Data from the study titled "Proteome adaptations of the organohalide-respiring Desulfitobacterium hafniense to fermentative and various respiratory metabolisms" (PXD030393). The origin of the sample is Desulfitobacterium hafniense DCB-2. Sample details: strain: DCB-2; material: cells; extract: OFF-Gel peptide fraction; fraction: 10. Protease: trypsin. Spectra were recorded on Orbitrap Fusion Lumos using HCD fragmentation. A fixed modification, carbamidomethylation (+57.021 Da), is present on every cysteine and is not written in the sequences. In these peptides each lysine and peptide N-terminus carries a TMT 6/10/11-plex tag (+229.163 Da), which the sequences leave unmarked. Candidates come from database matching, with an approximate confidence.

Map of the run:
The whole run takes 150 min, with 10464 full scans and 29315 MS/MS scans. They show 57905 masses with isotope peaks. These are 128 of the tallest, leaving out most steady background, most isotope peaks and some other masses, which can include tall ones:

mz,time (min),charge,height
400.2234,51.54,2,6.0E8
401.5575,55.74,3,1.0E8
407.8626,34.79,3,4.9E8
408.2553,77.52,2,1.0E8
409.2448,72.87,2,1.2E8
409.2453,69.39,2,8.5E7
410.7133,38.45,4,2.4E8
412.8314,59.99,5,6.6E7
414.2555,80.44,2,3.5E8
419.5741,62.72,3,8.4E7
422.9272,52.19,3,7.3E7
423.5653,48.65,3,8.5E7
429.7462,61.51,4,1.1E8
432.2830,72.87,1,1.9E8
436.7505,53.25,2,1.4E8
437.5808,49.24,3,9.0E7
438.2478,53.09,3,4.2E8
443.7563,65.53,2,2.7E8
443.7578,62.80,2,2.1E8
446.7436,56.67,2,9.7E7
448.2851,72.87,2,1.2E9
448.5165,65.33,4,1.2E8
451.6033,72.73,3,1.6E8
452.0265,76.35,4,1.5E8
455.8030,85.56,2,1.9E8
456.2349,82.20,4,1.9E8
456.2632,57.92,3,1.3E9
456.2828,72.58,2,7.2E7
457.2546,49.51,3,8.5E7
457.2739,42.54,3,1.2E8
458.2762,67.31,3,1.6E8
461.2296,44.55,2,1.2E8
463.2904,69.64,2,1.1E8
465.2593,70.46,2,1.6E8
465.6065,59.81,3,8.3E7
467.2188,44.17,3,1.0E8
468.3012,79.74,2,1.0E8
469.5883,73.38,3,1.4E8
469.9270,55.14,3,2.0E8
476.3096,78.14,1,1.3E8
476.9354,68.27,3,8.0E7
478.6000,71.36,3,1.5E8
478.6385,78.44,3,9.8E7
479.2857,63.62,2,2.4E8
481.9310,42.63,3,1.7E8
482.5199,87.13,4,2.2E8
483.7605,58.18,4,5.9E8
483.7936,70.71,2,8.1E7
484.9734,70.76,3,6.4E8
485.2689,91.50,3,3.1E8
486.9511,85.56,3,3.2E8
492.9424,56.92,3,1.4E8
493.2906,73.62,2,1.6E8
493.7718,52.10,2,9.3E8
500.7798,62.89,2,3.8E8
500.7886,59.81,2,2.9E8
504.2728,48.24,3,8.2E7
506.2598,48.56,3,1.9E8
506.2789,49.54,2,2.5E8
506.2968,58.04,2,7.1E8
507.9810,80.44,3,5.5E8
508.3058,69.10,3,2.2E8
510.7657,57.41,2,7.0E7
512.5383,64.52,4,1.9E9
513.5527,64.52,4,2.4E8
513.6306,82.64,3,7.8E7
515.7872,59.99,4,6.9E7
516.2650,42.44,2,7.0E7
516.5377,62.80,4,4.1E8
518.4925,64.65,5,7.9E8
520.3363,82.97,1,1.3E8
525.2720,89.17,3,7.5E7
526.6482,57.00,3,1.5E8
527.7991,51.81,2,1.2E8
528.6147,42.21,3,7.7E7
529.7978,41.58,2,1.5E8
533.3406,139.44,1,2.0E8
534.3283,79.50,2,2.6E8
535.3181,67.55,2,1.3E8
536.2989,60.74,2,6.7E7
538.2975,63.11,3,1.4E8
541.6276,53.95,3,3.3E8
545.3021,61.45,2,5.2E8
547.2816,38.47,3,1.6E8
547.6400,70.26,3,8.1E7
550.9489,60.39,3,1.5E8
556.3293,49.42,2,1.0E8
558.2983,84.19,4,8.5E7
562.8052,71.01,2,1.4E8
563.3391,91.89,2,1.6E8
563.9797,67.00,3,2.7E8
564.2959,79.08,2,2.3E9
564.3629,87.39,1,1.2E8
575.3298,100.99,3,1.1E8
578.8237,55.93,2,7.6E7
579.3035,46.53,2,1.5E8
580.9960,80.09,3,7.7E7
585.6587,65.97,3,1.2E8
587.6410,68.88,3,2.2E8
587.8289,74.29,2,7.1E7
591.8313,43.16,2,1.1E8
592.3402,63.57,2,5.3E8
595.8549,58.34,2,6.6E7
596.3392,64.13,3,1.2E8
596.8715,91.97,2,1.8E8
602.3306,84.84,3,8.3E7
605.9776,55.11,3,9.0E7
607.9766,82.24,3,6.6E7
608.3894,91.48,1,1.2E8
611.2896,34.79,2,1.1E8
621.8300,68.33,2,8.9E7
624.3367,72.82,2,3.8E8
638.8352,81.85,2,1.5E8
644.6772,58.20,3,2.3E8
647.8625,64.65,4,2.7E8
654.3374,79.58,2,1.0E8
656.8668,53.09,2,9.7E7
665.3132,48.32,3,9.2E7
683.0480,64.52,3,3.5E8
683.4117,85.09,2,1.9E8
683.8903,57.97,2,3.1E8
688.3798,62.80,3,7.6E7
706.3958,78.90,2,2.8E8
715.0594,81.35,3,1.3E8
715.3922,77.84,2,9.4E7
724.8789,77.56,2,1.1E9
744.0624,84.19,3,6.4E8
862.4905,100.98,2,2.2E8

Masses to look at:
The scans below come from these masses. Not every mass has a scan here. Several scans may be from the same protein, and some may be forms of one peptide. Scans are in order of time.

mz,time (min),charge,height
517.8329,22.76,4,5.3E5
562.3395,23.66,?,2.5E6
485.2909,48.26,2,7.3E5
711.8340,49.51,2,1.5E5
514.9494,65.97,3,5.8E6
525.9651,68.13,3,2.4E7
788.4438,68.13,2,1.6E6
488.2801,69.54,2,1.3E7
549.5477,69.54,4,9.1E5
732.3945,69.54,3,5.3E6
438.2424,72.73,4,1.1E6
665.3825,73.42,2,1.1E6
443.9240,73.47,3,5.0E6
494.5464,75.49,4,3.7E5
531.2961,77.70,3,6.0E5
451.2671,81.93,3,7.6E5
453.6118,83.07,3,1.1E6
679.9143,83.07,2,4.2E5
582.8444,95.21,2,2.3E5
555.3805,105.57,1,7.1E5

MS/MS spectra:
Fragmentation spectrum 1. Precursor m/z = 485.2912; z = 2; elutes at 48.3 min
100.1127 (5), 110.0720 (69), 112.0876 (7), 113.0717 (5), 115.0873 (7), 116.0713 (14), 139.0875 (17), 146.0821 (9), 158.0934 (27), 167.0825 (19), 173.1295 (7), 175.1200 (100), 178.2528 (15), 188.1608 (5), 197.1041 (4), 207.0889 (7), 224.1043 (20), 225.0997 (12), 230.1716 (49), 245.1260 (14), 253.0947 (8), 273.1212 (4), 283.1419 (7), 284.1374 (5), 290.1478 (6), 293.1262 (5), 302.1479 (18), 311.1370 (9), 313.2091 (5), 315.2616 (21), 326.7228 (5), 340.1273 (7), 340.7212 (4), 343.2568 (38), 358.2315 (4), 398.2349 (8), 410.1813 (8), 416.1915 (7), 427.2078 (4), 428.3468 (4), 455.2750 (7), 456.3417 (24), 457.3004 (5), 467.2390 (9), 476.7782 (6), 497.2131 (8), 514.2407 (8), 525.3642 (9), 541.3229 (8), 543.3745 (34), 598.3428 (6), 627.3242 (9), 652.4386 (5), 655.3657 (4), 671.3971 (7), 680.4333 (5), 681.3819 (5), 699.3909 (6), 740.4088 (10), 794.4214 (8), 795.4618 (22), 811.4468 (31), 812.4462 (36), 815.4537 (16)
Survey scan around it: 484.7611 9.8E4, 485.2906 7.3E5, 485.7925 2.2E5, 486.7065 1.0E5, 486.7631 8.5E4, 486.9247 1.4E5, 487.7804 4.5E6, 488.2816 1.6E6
Best candidate: unknown

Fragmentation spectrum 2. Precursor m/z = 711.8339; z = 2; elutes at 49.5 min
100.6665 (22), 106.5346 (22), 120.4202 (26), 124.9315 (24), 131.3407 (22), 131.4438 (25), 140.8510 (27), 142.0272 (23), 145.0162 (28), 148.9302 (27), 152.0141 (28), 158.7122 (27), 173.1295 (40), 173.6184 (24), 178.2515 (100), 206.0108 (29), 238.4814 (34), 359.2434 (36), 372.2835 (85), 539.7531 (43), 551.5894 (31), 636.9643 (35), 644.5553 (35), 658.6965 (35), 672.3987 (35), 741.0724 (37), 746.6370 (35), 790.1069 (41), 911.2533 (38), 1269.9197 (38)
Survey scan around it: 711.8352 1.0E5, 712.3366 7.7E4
Best candidate: unknown

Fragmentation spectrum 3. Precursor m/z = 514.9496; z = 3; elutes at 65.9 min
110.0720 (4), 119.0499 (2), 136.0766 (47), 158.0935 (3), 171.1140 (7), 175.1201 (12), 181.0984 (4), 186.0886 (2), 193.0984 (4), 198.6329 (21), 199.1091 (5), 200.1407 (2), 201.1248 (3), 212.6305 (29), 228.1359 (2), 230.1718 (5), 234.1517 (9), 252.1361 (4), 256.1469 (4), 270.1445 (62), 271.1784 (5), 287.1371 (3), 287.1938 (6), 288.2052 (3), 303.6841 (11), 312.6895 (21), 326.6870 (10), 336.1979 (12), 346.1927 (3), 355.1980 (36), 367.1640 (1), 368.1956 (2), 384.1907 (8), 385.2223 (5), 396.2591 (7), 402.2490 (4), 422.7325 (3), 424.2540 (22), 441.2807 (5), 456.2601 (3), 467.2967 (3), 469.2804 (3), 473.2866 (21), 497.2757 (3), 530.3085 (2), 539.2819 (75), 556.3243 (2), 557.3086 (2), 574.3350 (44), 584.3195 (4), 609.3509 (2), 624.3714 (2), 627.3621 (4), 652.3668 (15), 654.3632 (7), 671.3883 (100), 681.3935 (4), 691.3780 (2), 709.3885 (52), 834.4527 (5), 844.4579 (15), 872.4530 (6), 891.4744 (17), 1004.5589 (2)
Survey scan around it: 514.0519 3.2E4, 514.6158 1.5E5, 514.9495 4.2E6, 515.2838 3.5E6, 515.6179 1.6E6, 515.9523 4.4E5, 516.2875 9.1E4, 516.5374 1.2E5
Best candidate: GHDLGYPTANLR (99%)
From: Riboflavin biosynthesis protein (Dhaf_3672, B8FR02)
Identified fragments: 175.1201 -> y1, 288.2052 -> y2, 402.2490 -> y3, 473.2866 -> y4, 574.3350 -> y5, 671.3883 -> y6, 336.1979 -> y6(2+), 834.4527 -> y7, 891.4744 -> y8, 1004.5589 -> y9, 287.1938 -> b1, 424.2540 -> b2, 212.6305 -> b2(2+), 539.2819 -> b3, 270.1445 -> b3(2+), 652.3668 -> b4, 326.6870 -> b4(2+), 709.3885 -> b5, 355.1980 -> b5(2+), 872.4530 -> b6, 158.0935 -> y1-NH3, 271.1784 -> y2-NH3, 385.2223 -> y3-NH3, 456.2601 -> y4-NH3, 556.3243 -> y5-H2O, 557.3086 -> y5-NH3, 654.3632 -> y6-NH3, 691.3780 -> b5-H2O, 346.1927 -> b5-H2O(2+), 396.2591 -> a2, 624.3714 -> a4, 681.3935 -> a5, 844.4579 -> a6, 171.1140 -> int(LG), 181.0984 -> int(PT-H2O), 186.0886 -> int(AN), 199.1091 -> int(PT), 200.1407 -> int(NL-CO), 228.1359 -> int(NL), 287.1371 -> int(TAN), 384.1907 -> int(PTAN), 497.2757 -> int(PTANL), 110.0720 -> H immonium, 136.0766 -> Y immonium, 230.1718 -> intact tag

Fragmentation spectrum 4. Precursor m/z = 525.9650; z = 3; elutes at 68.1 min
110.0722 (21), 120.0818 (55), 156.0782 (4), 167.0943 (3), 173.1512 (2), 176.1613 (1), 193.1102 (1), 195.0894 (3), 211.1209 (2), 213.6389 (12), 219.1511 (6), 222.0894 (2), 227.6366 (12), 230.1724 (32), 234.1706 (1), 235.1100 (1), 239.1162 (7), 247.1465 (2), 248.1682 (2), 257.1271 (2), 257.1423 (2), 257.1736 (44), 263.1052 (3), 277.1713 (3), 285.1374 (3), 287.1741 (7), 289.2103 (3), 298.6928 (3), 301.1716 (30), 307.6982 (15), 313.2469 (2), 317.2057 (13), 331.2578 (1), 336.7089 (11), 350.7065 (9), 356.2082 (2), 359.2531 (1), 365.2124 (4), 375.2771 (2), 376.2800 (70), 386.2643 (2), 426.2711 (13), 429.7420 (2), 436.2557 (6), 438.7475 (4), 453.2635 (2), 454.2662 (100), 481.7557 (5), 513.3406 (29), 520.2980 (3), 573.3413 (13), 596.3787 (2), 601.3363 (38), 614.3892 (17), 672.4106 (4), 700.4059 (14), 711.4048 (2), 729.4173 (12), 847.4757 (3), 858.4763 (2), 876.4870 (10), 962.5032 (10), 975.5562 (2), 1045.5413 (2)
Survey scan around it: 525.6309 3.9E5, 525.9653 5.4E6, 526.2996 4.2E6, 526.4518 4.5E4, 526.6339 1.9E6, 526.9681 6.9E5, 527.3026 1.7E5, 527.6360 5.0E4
Best candidate: SHFVFDTHK (99%)
From: Anti-sigma factor antagonist (Dhaf_4431, B8FVN4)
Identified fragments: 376.2800 -> y1, 513.3406 -> y2, 257.1736 -> y2(2+), 614.3892 -> y3, 307.6982 -> y3(2+), 729.4173 -> y4, 365.2124 -> y4(2+), 876.4870 -> y5, 438.7475 -> y5(2+), 975.5562 -> y6, 317.2057 -> b1, 454.2662 -> b2, 227.6366 -> b2(2+), 601.3363 -> b3, 301.1716 -> b3(2+), 700.4059 -> b4, 350.7065 -> b4(2+), 847.4757 -> b5, 962.5032 -> b6, 481.7557 -> b6(2+), 359.2531 -> y1-NH3, 596.3787 -> y3-H2O, 298.6928 -> y3-H2O(2+), 711.4048 -> y4-H2O, 356.2082 -> y4-H2O(2+), 858.4763 -> y5-H2O, 429.7420 -> y5-H2O(2+), 436.2557 -> b2-H2O, 1045.5413 -> b7-H2O, 289.2103 -> a1, 426.2711 -> a2, 573.3413 -> a3, 672.4106 -> a4, 211.1209 -> int(TH-CO), 219.1511 -> int(FV-CO), 235.1100 -> int(FD-CO), 239.1162 -> int(TH), 247.1465 -> int(FV), 257.1423 -> int(HF-CO), 263.1052 -> int(FD), 285.1374 -> int(HF), 110.0722 -> H immonium, 120.0818 -> F immonium, 230.1724 -> intact tag

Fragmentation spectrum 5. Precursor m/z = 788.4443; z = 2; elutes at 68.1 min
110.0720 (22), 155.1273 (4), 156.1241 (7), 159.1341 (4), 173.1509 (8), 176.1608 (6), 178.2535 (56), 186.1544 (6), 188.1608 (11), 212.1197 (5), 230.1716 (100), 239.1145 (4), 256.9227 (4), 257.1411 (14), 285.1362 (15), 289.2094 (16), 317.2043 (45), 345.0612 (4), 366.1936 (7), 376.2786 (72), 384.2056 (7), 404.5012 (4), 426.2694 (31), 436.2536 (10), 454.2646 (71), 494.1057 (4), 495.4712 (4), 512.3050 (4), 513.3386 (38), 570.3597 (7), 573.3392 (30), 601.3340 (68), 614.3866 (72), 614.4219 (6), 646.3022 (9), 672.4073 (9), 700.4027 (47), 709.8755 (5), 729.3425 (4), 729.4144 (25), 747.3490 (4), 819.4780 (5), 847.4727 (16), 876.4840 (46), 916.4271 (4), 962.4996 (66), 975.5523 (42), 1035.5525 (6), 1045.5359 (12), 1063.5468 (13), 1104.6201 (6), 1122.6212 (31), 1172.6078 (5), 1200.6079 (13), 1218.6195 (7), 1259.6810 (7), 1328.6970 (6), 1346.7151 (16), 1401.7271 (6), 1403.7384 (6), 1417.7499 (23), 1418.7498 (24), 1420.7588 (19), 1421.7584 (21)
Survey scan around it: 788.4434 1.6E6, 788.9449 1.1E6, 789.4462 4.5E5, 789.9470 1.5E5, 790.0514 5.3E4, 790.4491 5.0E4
Same neutral mass as scan 4, in a different charge state and at about the same time. Shared peaks include scan 4's b5, b6, y1, y2, y3, y4, y5 and y6.
Best candidate: SHFVFDTHK (99%)
From: Anti-sigma factor antagonist (Dhaf_4431, B8FVN4)
Identified fragments: 376.2786 -> y1, 513.3386 -> y2, 614.3866 -> y3, 729.4144 -> y4, 876.4840 -> y5, 975.5523 -> y6, 1122.6212 -> y7, 1259.6810 -> y8, 317.2043 -> b1, 454.2646 -> b2, 601.3340 -> b3, 700.4027 -> b4, 847.4727 -> b5, 962.4996 -> b6, 1063.5468 -> b7, 1200.6079 -> b8, 1104.6201 -> y7-H2O, 436.2536 -> b2-H2O, 1045.5359 -> b7-H2O, 289.2094 -> a1, 426.2694 -> a2, 573.3392 -> a3, 672.4073 -> a4, 819.4780 -> a5, 1035.5525 -> a7, 1172.6078 -> a8, 239.1145 -> int(TH), 257.1411 -> int(HF-CO), 285.1362 -> int(HF), 384.2056 -> int(HFV), 110.0720 -> H immonium, 230.1716 -> intact tag

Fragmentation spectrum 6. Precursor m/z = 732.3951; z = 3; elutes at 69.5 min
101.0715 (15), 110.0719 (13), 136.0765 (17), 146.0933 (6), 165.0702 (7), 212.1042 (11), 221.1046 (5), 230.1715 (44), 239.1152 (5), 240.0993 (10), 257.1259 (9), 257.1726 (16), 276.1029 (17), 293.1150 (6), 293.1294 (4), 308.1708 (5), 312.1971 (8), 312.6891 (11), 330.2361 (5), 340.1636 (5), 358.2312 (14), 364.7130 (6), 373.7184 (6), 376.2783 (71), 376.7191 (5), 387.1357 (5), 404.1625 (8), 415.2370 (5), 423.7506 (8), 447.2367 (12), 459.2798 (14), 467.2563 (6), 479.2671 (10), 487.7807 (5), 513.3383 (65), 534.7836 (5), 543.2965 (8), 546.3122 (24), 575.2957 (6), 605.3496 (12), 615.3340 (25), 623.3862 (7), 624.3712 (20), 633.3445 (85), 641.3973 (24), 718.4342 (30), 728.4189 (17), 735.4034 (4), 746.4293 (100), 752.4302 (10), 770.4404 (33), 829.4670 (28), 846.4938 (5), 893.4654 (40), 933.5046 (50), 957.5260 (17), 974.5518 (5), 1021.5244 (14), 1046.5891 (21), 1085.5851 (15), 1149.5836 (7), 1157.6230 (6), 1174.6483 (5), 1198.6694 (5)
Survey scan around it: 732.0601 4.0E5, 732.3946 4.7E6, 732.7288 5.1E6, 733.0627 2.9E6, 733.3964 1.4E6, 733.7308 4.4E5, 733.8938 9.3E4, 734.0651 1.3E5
Best candidate: QTSSIM[Oxidation]QQLYEQHK (99%)
From: DNA topoisomerase 3 (topB, B8FZ29)
Identified fragments: 376.2783 -> y1, 513.3383 -> y2, 257.1726 -> y2(2+), 641.3973 -> y3, 770.4404 -> y4, 933.5046 -> y5, 467.2563 -> y5(2+), 1046.5891 -> y6, 1174.6483 -> y7, 358.2312 -> b1, 459.2798 -> b2, 546.3122 -> b3, 633.3445 -> b4, 746.4293 -> b5, 893.4654 -> b6, 1021.5244 -> b7, 1149.5836 -> b8, 623.3862 -> y3-H2O, 624.3712 -> y3-NH3, 312.6891 -> y3-NH3(2+), 752.4302 -> y4-H2O, 376.7191 -> y4-H2O(2+), 1157.6230 -> y7-NH3, 615.3340 -> b4-H2O, 728.4189 -> b5-H2O, 829.4670 -> b6-CH4SO, 957.5260 -> b7-CH4SO, 1085.5851 -> b8-CH4SO, 1198.6694 -> b9-CH4SO, 330.2361 -> a1, 605.3496 -> a4, 718.4342 -> a5, 257.1259 -> int(QQ), 276.1029 -> int(M[Oxidation]Q), 293.1150 -> int(YE), 404.1625 -> int(M[Oxidation]QQ), 101.0715 -> Q immonium, 110.0719 -> H immonium, 136.0765 -> Y immonium, 230.1715 -> intact tag

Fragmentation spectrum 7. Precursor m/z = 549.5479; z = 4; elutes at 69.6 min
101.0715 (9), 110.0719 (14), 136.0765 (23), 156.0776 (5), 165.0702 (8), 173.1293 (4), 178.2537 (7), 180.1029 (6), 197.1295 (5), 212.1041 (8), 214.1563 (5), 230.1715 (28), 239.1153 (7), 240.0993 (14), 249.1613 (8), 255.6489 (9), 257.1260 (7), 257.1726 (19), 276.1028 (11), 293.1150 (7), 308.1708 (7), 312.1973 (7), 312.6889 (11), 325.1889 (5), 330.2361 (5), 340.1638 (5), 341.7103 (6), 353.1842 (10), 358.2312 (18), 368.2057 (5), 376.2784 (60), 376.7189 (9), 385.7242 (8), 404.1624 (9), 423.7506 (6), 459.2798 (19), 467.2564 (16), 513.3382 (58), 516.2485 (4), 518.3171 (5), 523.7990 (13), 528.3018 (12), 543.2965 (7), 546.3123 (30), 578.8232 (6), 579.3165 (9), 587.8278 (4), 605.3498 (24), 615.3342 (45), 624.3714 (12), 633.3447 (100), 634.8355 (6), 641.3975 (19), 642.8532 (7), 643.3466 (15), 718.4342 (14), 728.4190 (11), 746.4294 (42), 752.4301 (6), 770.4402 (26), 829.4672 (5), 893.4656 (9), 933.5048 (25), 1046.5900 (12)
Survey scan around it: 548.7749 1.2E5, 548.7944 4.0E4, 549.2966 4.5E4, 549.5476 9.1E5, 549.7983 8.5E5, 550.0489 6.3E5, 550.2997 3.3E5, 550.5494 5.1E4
Same neutral mass as scan 6, in a different charge state and at about the same time. The peaks in common include scan 6's y1, y2, y2(2+), y3, y4, y5, y5(2+) and y6.
Best candidate: QTSSIM[Oxidation]QQLYEQHK (99%)
From: DNA topoisomerase 3 (topB, B8FZ29)
Identified fragments: 376.2784 -> y1, 513.3382 -> y2, 257.1726 -> y2(2+), 641.3975 -> y3, 770.4402 -> y4, 385.7242 -> y4(2+), 933.5048 -> y5, 467.2564 -> y5(2+), 1046.5900 -> y6, 523.7990 -> y6(2+), 587.8278 -> y7(2+), 358.2312 -> b1, 459.2798 -> b2, 546.3123 -> b3, 633.3447 -> b4, 746.4294 -> b5, 893.4656 -> b6, 624.3714 -> y3-NH3, 312.6889 -> y3-NH3(2+), 752.4301 -> y4-H2O, 376.7189 -> y4-H2O(2+), 578.8232 -> y7-H2O(2+), 579.3165 -> y7-NH3(2+), 642.8532 -> y8-H2O(2+), 643.3466 -> y8-NH3(2+), 528.3018 -> b3-H2O, 615.3342 -> b4-H2O, 728.4190 -> b5-H2O, 829.4672 -> b6-CH4SO, 330.2361 -> a1, 518.3171 -> a3, 605.3498 -> a4, 718.4342 -> a5, 257.1260 -> int(QQ), 276.1028 -> int(M[Oxidation]Q), 293.1150 -> int(YE), 404.1624 -> int(M[Oxidation]QQ), 101.0715 -> Q immonium, 110.0719 -> H immonium, 136.0765 -> Y immonium, 230.1715 -> intact tag

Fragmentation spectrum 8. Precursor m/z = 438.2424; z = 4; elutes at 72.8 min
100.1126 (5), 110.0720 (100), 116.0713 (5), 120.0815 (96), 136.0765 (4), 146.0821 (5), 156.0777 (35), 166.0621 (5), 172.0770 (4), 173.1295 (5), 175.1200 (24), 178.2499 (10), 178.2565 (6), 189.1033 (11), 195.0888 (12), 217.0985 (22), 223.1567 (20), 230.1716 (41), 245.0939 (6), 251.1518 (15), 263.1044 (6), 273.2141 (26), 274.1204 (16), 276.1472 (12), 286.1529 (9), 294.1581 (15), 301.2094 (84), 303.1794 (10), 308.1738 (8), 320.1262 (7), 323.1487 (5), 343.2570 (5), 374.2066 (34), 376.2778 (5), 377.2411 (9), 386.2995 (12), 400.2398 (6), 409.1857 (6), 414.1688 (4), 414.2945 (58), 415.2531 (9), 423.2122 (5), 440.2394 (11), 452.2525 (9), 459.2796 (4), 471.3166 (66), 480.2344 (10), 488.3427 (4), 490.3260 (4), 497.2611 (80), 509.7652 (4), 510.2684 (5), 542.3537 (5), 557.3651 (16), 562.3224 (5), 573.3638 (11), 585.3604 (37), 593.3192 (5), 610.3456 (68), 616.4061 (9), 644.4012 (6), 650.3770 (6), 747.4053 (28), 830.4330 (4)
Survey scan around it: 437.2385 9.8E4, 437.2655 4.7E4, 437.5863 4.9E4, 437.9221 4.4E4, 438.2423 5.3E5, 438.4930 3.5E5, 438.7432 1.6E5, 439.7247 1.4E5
Best candidate: ALGNFDGVHLGHQR (99%)
From: Riboflavin biosynthesis protein (Dhaf_3672, B8FR02)
Identified fragments: 175.1200 -> y1, 303.1794 -> y2, 440.2394 -> y3, 497.2611 -> y4, 610.3456 -> y5, 747.4053 -> y6, 374.2066 -> y6(2+), 452.2525 -> y8(2+), 509.7652 -> y9(2+), 301.2094 -> b1, 414.2945 -> b2, 471.3166 -> b3, 585.3604 -> b4, 286.1529 -> y2-NH3, 423.2122 -> y3-NH3, 480.2344 -> y4-NH3, 593.3192 -> y5-NH3, 830.4330 -> b6-NH3, 273.2141 -> a1, 386.2995 -> a2, 557.3651 -> a4, 195.0888 -> int(GH), 223.1567 -> int(HL-CO), 251.1518 -> int(HL), 263.1044 -> int(FD), 294.1581 -> int(GVH), 308.1738 -> int(HLG), 320.1262 -> int(FDG), 323.1487 -> int(GHQ), 409.1857 -> int(DGVH), 110.0720 -> H immonium, 120.0815 -> F immonium, 230.1716 -> intact tag, 510.2684 -> y9(2+) iso1

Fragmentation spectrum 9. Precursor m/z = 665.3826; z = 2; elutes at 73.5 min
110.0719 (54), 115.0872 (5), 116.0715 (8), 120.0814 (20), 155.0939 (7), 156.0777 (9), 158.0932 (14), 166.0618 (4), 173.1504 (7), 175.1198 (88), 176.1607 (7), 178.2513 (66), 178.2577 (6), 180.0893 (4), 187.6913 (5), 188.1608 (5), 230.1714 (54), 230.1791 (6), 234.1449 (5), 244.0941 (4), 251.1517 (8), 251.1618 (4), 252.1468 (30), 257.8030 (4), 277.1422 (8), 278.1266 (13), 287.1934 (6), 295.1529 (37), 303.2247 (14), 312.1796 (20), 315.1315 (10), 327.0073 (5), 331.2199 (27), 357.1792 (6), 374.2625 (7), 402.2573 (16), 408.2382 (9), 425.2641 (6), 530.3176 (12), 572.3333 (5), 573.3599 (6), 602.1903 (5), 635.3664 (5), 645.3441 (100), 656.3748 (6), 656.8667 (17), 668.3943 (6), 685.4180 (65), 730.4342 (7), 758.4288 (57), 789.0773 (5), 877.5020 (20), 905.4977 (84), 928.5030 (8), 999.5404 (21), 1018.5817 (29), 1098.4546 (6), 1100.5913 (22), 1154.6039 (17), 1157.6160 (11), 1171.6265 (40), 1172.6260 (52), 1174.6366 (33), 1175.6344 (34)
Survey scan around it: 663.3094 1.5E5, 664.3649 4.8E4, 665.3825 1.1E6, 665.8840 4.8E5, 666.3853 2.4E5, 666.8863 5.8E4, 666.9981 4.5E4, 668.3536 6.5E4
Best candidate: TAQDLFIHR (99%)
From: Transcriptional regulator, CdaR (Dhaf_2339, B8FTD6)
Identified fragments: 175.1198 -> y1, 312.1796 -> y2, 425.2641 -> y3, 572.3333 -> y4, 685.4180 -> y5, 928.5030 -> y7, 999.5404 -> y8, 331.2199 -> b1, 402.2573 -> b2, 530.3176 -> b3, 645.3441 -> b4, 758.4288 -> b5, 905.4977 -> b6, 1018.5817 -> b7, 158.0932 -> y1-NH3, 295.1529 -> y2-NH3, 408.2382 -> y3-NH3, 668.3943 -> y5-NH3, 303.2247 -> a1, 374.2625 -> a2, 730.4342 -> a5, 877.5020 -> a6, 656.3748 -> precursor-H2O(2+), 656.8667 -> precursor-NH3(2+), 244.0941 -> int(QD), 251.1517 -> int(IH), 315.1315 -> int(AQD), 357.1792 -> int(QDL), 110.0719 -> H immonium, 120.0814 -> F immonium, 230.1714 -> intact tag

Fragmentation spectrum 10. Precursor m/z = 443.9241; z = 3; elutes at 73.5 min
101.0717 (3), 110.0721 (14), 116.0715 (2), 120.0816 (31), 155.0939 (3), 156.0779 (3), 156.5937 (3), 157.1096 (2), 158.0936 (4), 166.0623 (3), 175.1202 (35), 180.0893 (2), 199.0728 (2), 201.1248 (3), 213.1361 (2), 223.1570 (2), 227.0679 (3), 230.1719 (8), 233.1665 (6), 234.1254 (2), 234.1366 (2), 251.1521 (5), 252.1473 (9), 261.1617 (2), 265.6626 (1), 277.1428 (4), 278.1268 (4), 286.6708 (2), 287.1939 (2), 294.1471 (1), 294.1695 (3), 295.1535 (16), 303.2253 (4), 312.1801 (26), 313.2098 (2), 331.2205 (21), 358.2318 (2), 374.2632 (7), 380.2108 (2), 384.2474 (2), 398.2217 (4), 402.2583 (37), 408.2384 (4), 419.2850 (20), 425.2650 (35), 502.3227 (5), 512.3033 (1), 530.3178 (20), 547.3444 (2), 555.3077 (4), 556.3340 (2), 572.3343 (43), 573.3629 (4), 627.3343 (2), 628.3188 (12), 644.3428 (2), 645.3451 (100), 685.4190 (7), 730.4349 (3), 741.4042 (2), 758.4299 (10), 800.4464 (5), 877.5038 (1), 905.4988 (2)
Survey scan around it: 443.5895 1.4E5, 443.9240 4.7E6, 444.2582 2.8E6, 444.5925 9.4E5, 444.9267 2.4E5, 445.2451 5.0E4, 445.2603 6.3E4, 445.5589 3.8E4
The same neutral mass as scan 9, in a different charge state and at about the same time. Shared peaks include that scan's b4, b5, b6, y1, y2, y3, y4 and y5.
Best candidate: TAQDLFIHR (99%)
From: Transcriptional regulator, CdaR (Dhaf_2339, B8FTD6)
Identified fragments: 175.1202 -> y1, 312.1801 -> y2, 156.5937 -> y2(2+), 425.2650 -> y3, 213.1361 -> y3(2+), 572.3343 -> y4, 286.6708 -> y4(2+), 685.4190 -> y5, 800.4464 -> y6, 331.2205 -> b1, 402.2583 -> b2, 530.3178 -> b3, 645.3451 -> b4, 758.4299 -> b5, 905.4988 -> b6, 157.1096 -> y1-H2O, 158.0936 -> y1-NH3, 294.1695 -> y2-H2O, 295.1535 -> y2-NH3, 408.2384 -> y3-NH3, 555.3077 -> y4-NH3, 384.2474 -> b2-H2O, 512.3033 -> b3-H2O, 627.3343 -> b4-H2O, 628.3188 -> b4-NH3, 741.4042 -> b5-NH3, 303.2253 -> a1, 374.2632 -> a2, 502.3227 -> a3, 730.4349 -> a5, 877.5038 -> a6, 223.1570 -> int(IH-CO), 233.1665 -> int(LF-CO), 251.1521 -> int(IH), 261.1617 -> int(LF), 398.2217 -> int(FIH), 101.0717 -> Q immonium, 110.0721 -> H immonium, 120.0816 -> F immonium, 230.1719 -> intact tag

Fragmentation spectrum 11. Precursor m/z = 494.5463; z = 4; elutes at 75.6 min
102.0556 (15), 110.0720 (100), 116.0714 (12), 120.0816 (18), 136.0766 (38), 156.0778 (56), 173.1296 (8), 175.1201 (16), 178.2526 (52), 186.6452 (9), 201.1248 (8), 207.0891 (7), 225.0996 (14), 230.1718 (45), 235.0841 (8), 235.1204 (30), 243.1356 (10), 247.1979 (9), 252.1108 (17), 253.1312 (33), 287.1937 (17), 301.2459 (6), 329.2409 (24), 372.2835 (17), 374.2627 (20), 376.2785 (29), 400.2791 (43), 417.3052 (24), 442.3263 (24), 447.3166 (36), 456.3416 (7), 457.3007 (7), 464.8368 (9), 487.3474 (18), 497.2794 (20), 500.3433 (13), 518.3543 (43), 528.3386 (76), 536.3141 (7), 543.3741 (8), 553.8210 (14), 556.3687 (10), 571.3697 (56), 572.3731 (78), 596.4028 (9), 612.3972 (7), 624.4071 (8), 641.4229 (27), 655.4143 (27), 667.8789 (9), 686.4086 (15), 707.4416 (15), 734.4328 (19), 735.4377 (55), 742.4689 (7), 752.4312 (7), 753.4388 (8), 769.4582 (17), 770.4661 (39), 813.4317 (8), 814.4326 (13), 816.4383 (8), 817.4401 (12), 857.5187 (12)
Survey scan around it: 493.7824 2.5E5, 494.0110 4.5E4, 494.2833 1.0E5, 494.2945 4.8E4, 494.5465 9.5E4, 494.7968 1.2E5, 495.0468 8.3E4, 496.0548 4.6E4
Best candidate: GIQLEVLSHNHAAK (99%)
From: GCN5-related N-acetyltransferase (Dhaf_2819, B8FXC4)
Identified fragments: 376.2785 -> y1, 447.3166 -> y2, 518.3543 -> y3, 655.4143 -> y4, 769.4582 -> y5, 497.2794 -> y7(2+), 553.8210 -> y8(2+), 667.8789 -> y10(2+), 287.1937 -> b1, 400.2791 -> b2, 528.3386 -> b3, 641.4229 -> b4, 770.4661 -> b5, 752.4312 -> y5-NH3, 753.4388 -> b5-NH3, 372.2835 -> a2, 500.3433 -> a3, 742.4689 -> a5, 102.0556 -> E immonium, 110.0720 -> H immonium, 230.1718 -> intact tag

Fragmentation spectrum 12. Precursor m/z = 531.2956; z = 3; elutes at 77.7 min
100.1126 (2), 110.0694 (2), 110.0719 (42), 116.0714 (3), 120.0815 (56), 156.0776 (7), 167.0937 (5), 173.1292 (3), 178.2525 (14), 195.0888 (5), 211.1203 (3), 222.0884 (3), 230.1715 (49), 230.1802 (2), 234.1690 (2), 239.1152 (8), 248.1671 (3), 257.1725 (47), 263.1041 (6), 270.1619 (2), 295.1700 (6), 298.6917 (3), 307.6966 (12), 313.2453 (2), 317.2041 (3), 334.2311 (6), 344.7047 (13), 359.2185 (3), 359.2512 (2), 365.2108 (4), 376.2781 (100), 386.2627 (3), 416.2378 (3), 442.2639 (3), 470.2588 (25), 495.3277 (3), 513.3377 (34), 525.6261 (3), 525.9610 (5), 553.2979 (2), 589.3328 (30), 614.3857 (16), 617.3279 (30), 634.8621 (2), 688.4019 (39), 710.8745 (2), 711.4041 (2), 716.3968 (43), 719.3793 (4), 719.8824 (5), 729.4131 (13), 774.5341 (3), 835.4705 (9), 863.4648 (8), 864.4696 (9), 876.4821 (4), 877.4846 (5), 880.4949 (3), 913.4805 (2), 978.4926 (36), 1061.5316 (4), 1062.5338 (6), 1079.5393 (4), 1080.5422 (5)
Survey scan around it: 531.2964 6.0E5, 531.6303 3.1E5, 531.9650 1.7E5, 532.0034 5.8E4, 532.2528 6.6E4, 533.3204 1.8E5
Relative to scan 5, the neutral mass is about 15.99 Da heavier. Shared peaks include scan 5's b1, y1, y2, y3, y4 and y5. Moved by the same mass: scan 5's b2 to 470.2588, b3 to 617.3279, b4 to 716.3968, b5 to 863.4648, b6 to 978.4926.
Best candidate: SH[Oxidation]FVFDTHK (90%)
From: Anti-sigma factor antagonist (Dhaf_4431, B8FVN4)
Identified fragments: 376.2781 -> y1, 513.3377 -> y2, 257.1725 -> y2(2+), 614.3857 -> y3, 307.6966 -> y3(2+), 729.4131 -> y4, 365.2108 -> y4(2+), 876.4821 -> y5, 317.2041 -> b1, 470.2588 -> b2, 617.3279 -> b3, 716.3968 -> b4, 863.4648 -> b5, 978.4926 -> b6, 1079.5393 -> b7, 359.2512 -> y1-NH3, 495.3277 -> y2-H2O, 298.6917 -> y3-H2O(2+), 711.4041 -> y4-H2O, 553.2979 -> y7-NH3(2+), 1061.5316 -> b7-H2O, 442.2639 -> a2, 589.3328 -> a3, 688.4019 -> a4, 835.4705 -> a5, 211.1203 -> int(TH-CO), 239.1152 -> int(TH), 263.1041 -> int(FD), 110.0719 -> H immonium, 120.0815 -> F immonium, 230.1715 -> intact tag, 864.4696 -> b5 iso1, 1080.5422 -> b7 iso1

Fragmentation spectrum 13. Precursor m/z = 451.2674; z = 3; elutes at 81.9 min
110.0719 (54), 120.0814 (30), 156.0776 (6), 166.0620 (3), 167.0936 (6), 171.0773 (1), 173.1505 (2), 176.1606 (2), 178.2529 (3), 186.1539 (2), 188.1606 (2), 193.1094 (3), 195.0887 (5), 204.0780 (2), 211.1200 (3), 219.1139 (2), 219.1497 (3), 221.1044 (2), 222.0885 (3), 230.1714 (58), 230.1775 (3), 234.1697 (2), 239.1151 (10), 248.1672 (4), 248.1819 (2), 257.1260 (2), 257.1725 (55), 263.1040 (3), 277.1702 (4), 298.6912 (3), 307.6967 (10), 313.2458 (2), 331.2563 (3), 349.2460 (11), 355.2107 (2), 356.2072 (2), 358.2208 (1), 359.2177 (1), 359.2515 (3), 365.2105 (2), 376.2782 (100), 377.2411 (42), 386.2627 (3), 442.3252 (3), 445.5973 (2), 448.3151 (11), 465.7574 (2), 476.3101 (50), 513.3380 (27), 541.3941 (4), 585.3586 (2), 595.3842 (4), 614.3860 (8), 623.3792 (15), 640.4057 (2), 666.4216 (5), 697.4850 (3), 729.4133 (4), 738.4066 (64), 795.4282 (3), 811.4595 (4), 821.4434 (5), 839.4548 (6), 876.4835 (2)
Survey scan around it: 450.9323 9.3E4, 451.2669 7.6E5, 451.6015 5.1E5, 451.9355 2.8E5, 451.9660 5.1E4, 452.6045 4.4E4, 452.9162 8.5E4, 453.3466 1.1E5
Compared with scan 4, the neutral mass is about 224.09 Da lighter. Shared peaks include scan 4's y1, y2, y2(2+), y3, y3(2+), y4, y4(2+) and y5. Shifted by that mass: scan 4's b3 to 377.2411 (b1 here), b4 to 476.3101 (b2 here), b5 to 623.3792 (b3 here), b6 to 738.4066 (b4 here).
Best candidate: FVFDTHK (99%)
From: Anti-sigma factor antagonist (Dhaf_4431, B8FVN4)
Identified fragments: 376.2782 -> y1, 513.3380 -> y2, 257.1725 -> y2(2+), 614.3860 -> y3, 307.6967 -> y3(2+), 729.4133 -> y4, 365.2105 -> y4(2+), 876.4835 -> y5, 377.2411 -> b1, 476.3101 -> b2, 623.3792 -> b3, 738.4066 -> b4, 839.4548 -> b5, 359.2515 -> y1-NH3, 298.6912 -> y3-H2O(2+), 356.2072 -> y4-H2O(2+), 821.4434 -> b5-H2O, 349.2460 -> a1, 448.3151 -> a2, 595.3842 -> a3, 811.4595 -> a5, 211.1200 -> int(TH-CO), 221.1044 -> int(TH-H2O), 239.1151 -> int(TH), 263.1040 -> int(FD), 110.0719 -> H immonium, 120.0814 -> F immonium, 230.1714 -> intact tag

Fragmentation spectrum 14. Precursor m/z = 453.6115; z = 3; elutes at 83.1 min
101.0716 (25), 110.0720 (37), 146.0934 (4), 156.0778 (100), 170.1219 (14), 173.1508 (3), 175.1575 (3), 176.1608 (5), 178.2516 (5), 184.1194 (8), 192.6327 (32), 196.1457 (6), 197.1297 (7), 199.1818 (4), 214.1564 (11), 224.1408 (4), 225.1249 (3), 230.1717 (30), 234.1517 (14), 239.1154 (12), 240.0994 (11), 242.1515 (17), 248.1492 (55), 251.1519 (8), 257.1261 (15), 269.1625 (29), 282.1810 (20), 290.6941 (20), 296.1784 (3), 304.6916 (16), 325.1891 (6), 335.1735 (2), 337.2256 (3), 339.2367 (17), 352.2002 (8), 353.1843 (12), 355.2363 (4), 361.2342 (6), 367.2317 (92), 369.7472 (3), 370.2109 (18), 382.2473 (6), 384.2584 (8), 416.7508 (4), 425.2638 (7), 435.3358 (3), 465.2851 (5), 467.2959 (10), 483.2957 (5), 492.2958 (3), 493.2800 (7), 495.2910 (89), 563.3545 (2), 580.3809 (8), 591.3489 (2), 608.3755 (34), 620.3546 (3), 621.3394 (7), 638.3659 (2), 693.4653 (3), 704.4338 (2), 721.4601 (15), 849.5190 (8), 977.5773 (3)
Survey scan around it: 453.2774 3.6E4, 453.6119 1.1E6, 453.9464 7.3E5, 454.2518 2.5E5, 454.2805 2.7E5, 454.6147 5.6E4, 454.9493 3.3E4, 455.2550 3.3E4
Best candidate: HQLLQQILH (99%)
From: ATPase AAA-type core domain-containing protein (Dhaf_4680, B8FXS6)
Identified fragments: 156.0778 -> y1, 269.1625 -> y2, 382.2473 -> y3, 638.3659 -> y5, 367.2317 -> b1, 184.1194 -> b1(2+), 495.2910 -> b2, 248.1492 -> b2(2+), 608.3755 -> b3, 304.6916 -> b3(2+), 721.4601 -> b4, 361.2342 -> b4(2+), 849.5190 -> b5, 425.2638 -> b5(2+), 977.5773 -> b6, 251.1519 -> y2-H2O, 492.2958 -> y4-H2O, 493.2800 -> y4-NH3, 621.3394 -> y5-NH3, 591.3489 -> b3-NH3, 296.1784 -> b3-NH3(2+), 704.4338 -> b4-NH3, 416.7508 -> b5-NH3(2+), 339.2367 -> a1, 467.2959 -> a2, 580.3809 -> a3, 693.4653 -> a4, 214.1564 -> int(QL-CO), 242.1515 -> int(QL), 257.1261 -> int(QQ), 355.2363 -> int(QLL), 370.2109 -> int(LQQ), 483.2957 -> int(QLLQ), 101.0716 -> Q immonium, 110.0720 -> H immonium, 230.1717 -> intact tag

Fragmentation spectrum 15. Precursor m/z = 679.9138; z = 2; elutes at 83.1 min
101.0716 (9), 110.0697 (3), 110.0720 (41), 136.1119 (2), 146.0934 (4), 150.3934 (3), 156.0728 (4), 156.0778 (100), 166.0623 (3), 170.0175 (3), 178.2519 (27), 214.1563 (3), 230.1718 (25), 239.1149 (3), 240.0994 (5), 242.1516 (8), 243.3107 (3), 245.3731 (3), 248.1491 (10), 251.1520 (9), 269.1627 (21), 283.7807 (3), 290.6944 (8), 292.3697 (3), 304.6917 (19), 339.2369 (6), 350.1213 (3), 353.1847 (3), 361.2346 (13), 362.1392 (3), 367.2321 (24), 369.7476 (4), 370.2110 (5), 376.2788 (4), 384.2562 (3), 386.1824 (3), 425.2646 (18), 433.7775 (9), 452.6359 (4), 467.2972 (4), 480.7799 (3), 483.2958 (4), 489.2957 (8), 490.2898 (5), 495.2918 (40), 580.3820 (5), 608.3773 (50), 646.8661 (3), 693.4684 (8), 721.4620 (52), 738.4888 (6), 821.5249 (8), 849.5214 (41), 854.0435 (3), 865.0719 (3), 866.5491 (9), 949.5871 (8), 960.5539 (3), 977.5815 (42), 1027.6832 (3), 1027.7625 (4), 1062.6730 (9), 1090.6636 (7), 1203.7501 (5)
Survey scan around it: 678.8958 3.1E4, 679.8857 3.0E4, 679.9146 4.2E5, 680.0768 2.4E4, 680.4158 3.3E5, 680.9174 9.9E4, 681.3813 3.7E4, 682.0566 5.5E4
The same neutral mass as scan 14, in a different charge state and at about the same time. The peaks in common include scan 14's b3, b4, b4(2+), b5, b5(2+), b6, y1 and y2.
Best candidate: HQLLQQILH (99%)
From: ATPase AAA-type core domain-containing protein (Dhaf_4680, B8FXS6)
Identified fragments: 156.0778 -> y1, 269.1627 -> y2, 367.2321 -> b1, 495.2918 -> b2, 608.3773 -> b3, 721.4620 -> b4, 361.2346 -> b4(2+), 849.5214 -> b5, 425.2646 -> b5(2+), 977.5815 -> b6, 489.2957 -> b6(2+), 1090.6636 -> b7, 1203.7501 -> b8, 251.1520 -> y2-H2O, 960.5539 -> b6-NH3, 480.7799 -> b6-NH3(2+), 339.2369 -> a1, 467.2972 -> a2, 580.3820 -> a3, 693.4684 -> a4, 821.5249 -> a5, 949.5871 -> a6, 1062.6730 -> a7, 214.1563 -> int(QL-CO), 242.1516 -> int(QL), 370.2110 -> int(LQQ), 483.2958 -> int(QLLQ), 101.0716 -> Q immonium, 110.0720 -> H immonium, 230.1718 -> intact tag

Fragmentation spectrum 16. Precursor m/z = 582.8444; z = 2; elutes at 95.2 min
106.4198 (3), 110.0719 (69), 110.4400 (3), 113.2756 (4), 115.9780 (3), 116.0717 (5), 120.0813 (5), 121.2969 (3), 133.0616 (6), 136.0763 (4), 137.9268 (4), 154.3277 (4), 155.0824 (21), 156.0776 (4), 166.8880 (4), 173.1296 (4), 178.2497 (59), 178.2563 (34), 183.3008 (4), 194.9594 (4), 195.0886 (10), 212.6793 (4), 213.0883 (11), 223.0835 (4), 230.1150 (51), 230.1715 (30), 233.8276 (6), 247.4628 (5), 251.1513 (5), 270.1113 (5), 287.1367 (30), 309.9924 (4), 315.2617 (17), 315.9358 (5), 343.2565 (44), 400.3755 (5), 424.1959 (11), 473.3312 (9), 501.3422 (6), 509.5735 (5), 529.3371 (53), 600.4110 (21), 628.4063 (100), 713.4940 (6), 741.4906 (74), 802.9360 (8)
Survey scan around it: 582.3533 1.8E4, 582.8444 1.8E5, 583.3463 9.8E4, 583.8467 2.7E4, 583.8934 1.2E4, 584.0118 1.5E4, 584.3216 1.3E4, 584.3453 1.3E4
Best candidate: IWVLHGPN (99%)
From: 3-dehydroquinate dehydratase (aroQ, B8FQ77)
Identified fragments: 133.0616 -> y1, 230.1150 -> y2, 287.1367 -> y3, 424.1959 -> y4, 343.2565 -> b1, 529.3371 -> b2, 628.4063 -> b3, 741.4906 -> b4, 213.0883 -> y2-NH3, 270.1113 -> y3-NH3, 315.2617 -> a1, 501.3422 -> a2, 600.4110 -> a3, 713.4940 -> a4, 155.0824 -> int(GP), 195.0886 -> int(HG), 251.1513 -> int(LH), 110.0719 -> H immonium, 230.1715 -> intact tag

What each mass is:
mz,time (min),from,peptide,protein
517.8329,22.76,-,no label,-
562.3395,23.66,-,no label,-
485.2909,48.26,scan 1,no label,-
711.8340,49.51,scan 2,no label,-
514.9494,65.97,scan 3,GHDLGYPTANLR,Riboflavin biosynthesis protein (B8FR02)
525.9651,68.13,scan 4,SHFVFDTHK,Anti-sigma factor antagonist (B8FVN4)
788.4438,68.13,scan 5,SHFVFDTHK,Anti-sigma factor antagonist (B8FVN4)
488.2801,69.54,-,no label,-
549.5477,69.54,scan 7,QTSSIM[Oxidation]QQLYEQHK,topB
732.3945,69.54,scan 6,QTSSIM[Oxidation]QQLYEQHK,topB
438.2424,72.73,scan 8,ALGNFDGVHLGHQR,Riboflavin biosynthesis protein (B8FR02)
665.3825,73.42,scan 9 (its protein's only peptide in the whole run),TAQDLFIHR,"Transcriptional regulator, CdaR (B8FTD6) (rests on one peptide)"
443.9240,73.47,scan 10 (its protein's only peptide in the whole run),TAQDLFIHR,"Transcriptional regulator, CdaR (B8FTD6) (rests on one peptide)"
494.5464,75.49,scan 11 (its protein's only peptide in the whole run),GIQLEVLSHNHAAK,GCN5-related N-acetyltransferase (B8FXC4) (rests on one peptide)
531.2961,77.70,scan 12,SH[Oxidation]FVFDTHK,Anti-sigma factor antagonist (B8FVN4)
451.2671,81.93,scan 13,FVFDTHK,Anti-sigma factor antagonist (B8FVN4)
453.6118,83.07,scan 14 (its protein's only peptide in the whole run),HQLLQQILH,ATPase AAA-type core domain-containing protein (B8FXS6) (rests on one peptide)
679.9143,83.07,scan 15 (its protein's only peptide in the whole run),HQLLQQILH,ATPase AAA-type core domain-containing protein (B8FXS6) (rests on one peptide)
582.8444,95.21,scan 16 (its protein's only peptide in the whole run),IWVLHGPN,aroQ (rests on one peptide)
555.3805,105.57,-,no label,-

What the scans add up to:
- Scans 3 and 8: 2 peptides of Riboflavin biosynthesis protein (Dhaf_3672, B8FR02). These scans cover residues 18-31 and 198-209 of its 318 residues.
- Scans 4, 5, 12 and 13: 2 peptides of Anti-sigma factor antagonist (Dhaf_4431, B8FVN4). These scans cover residues 41-49 of its 100 residues.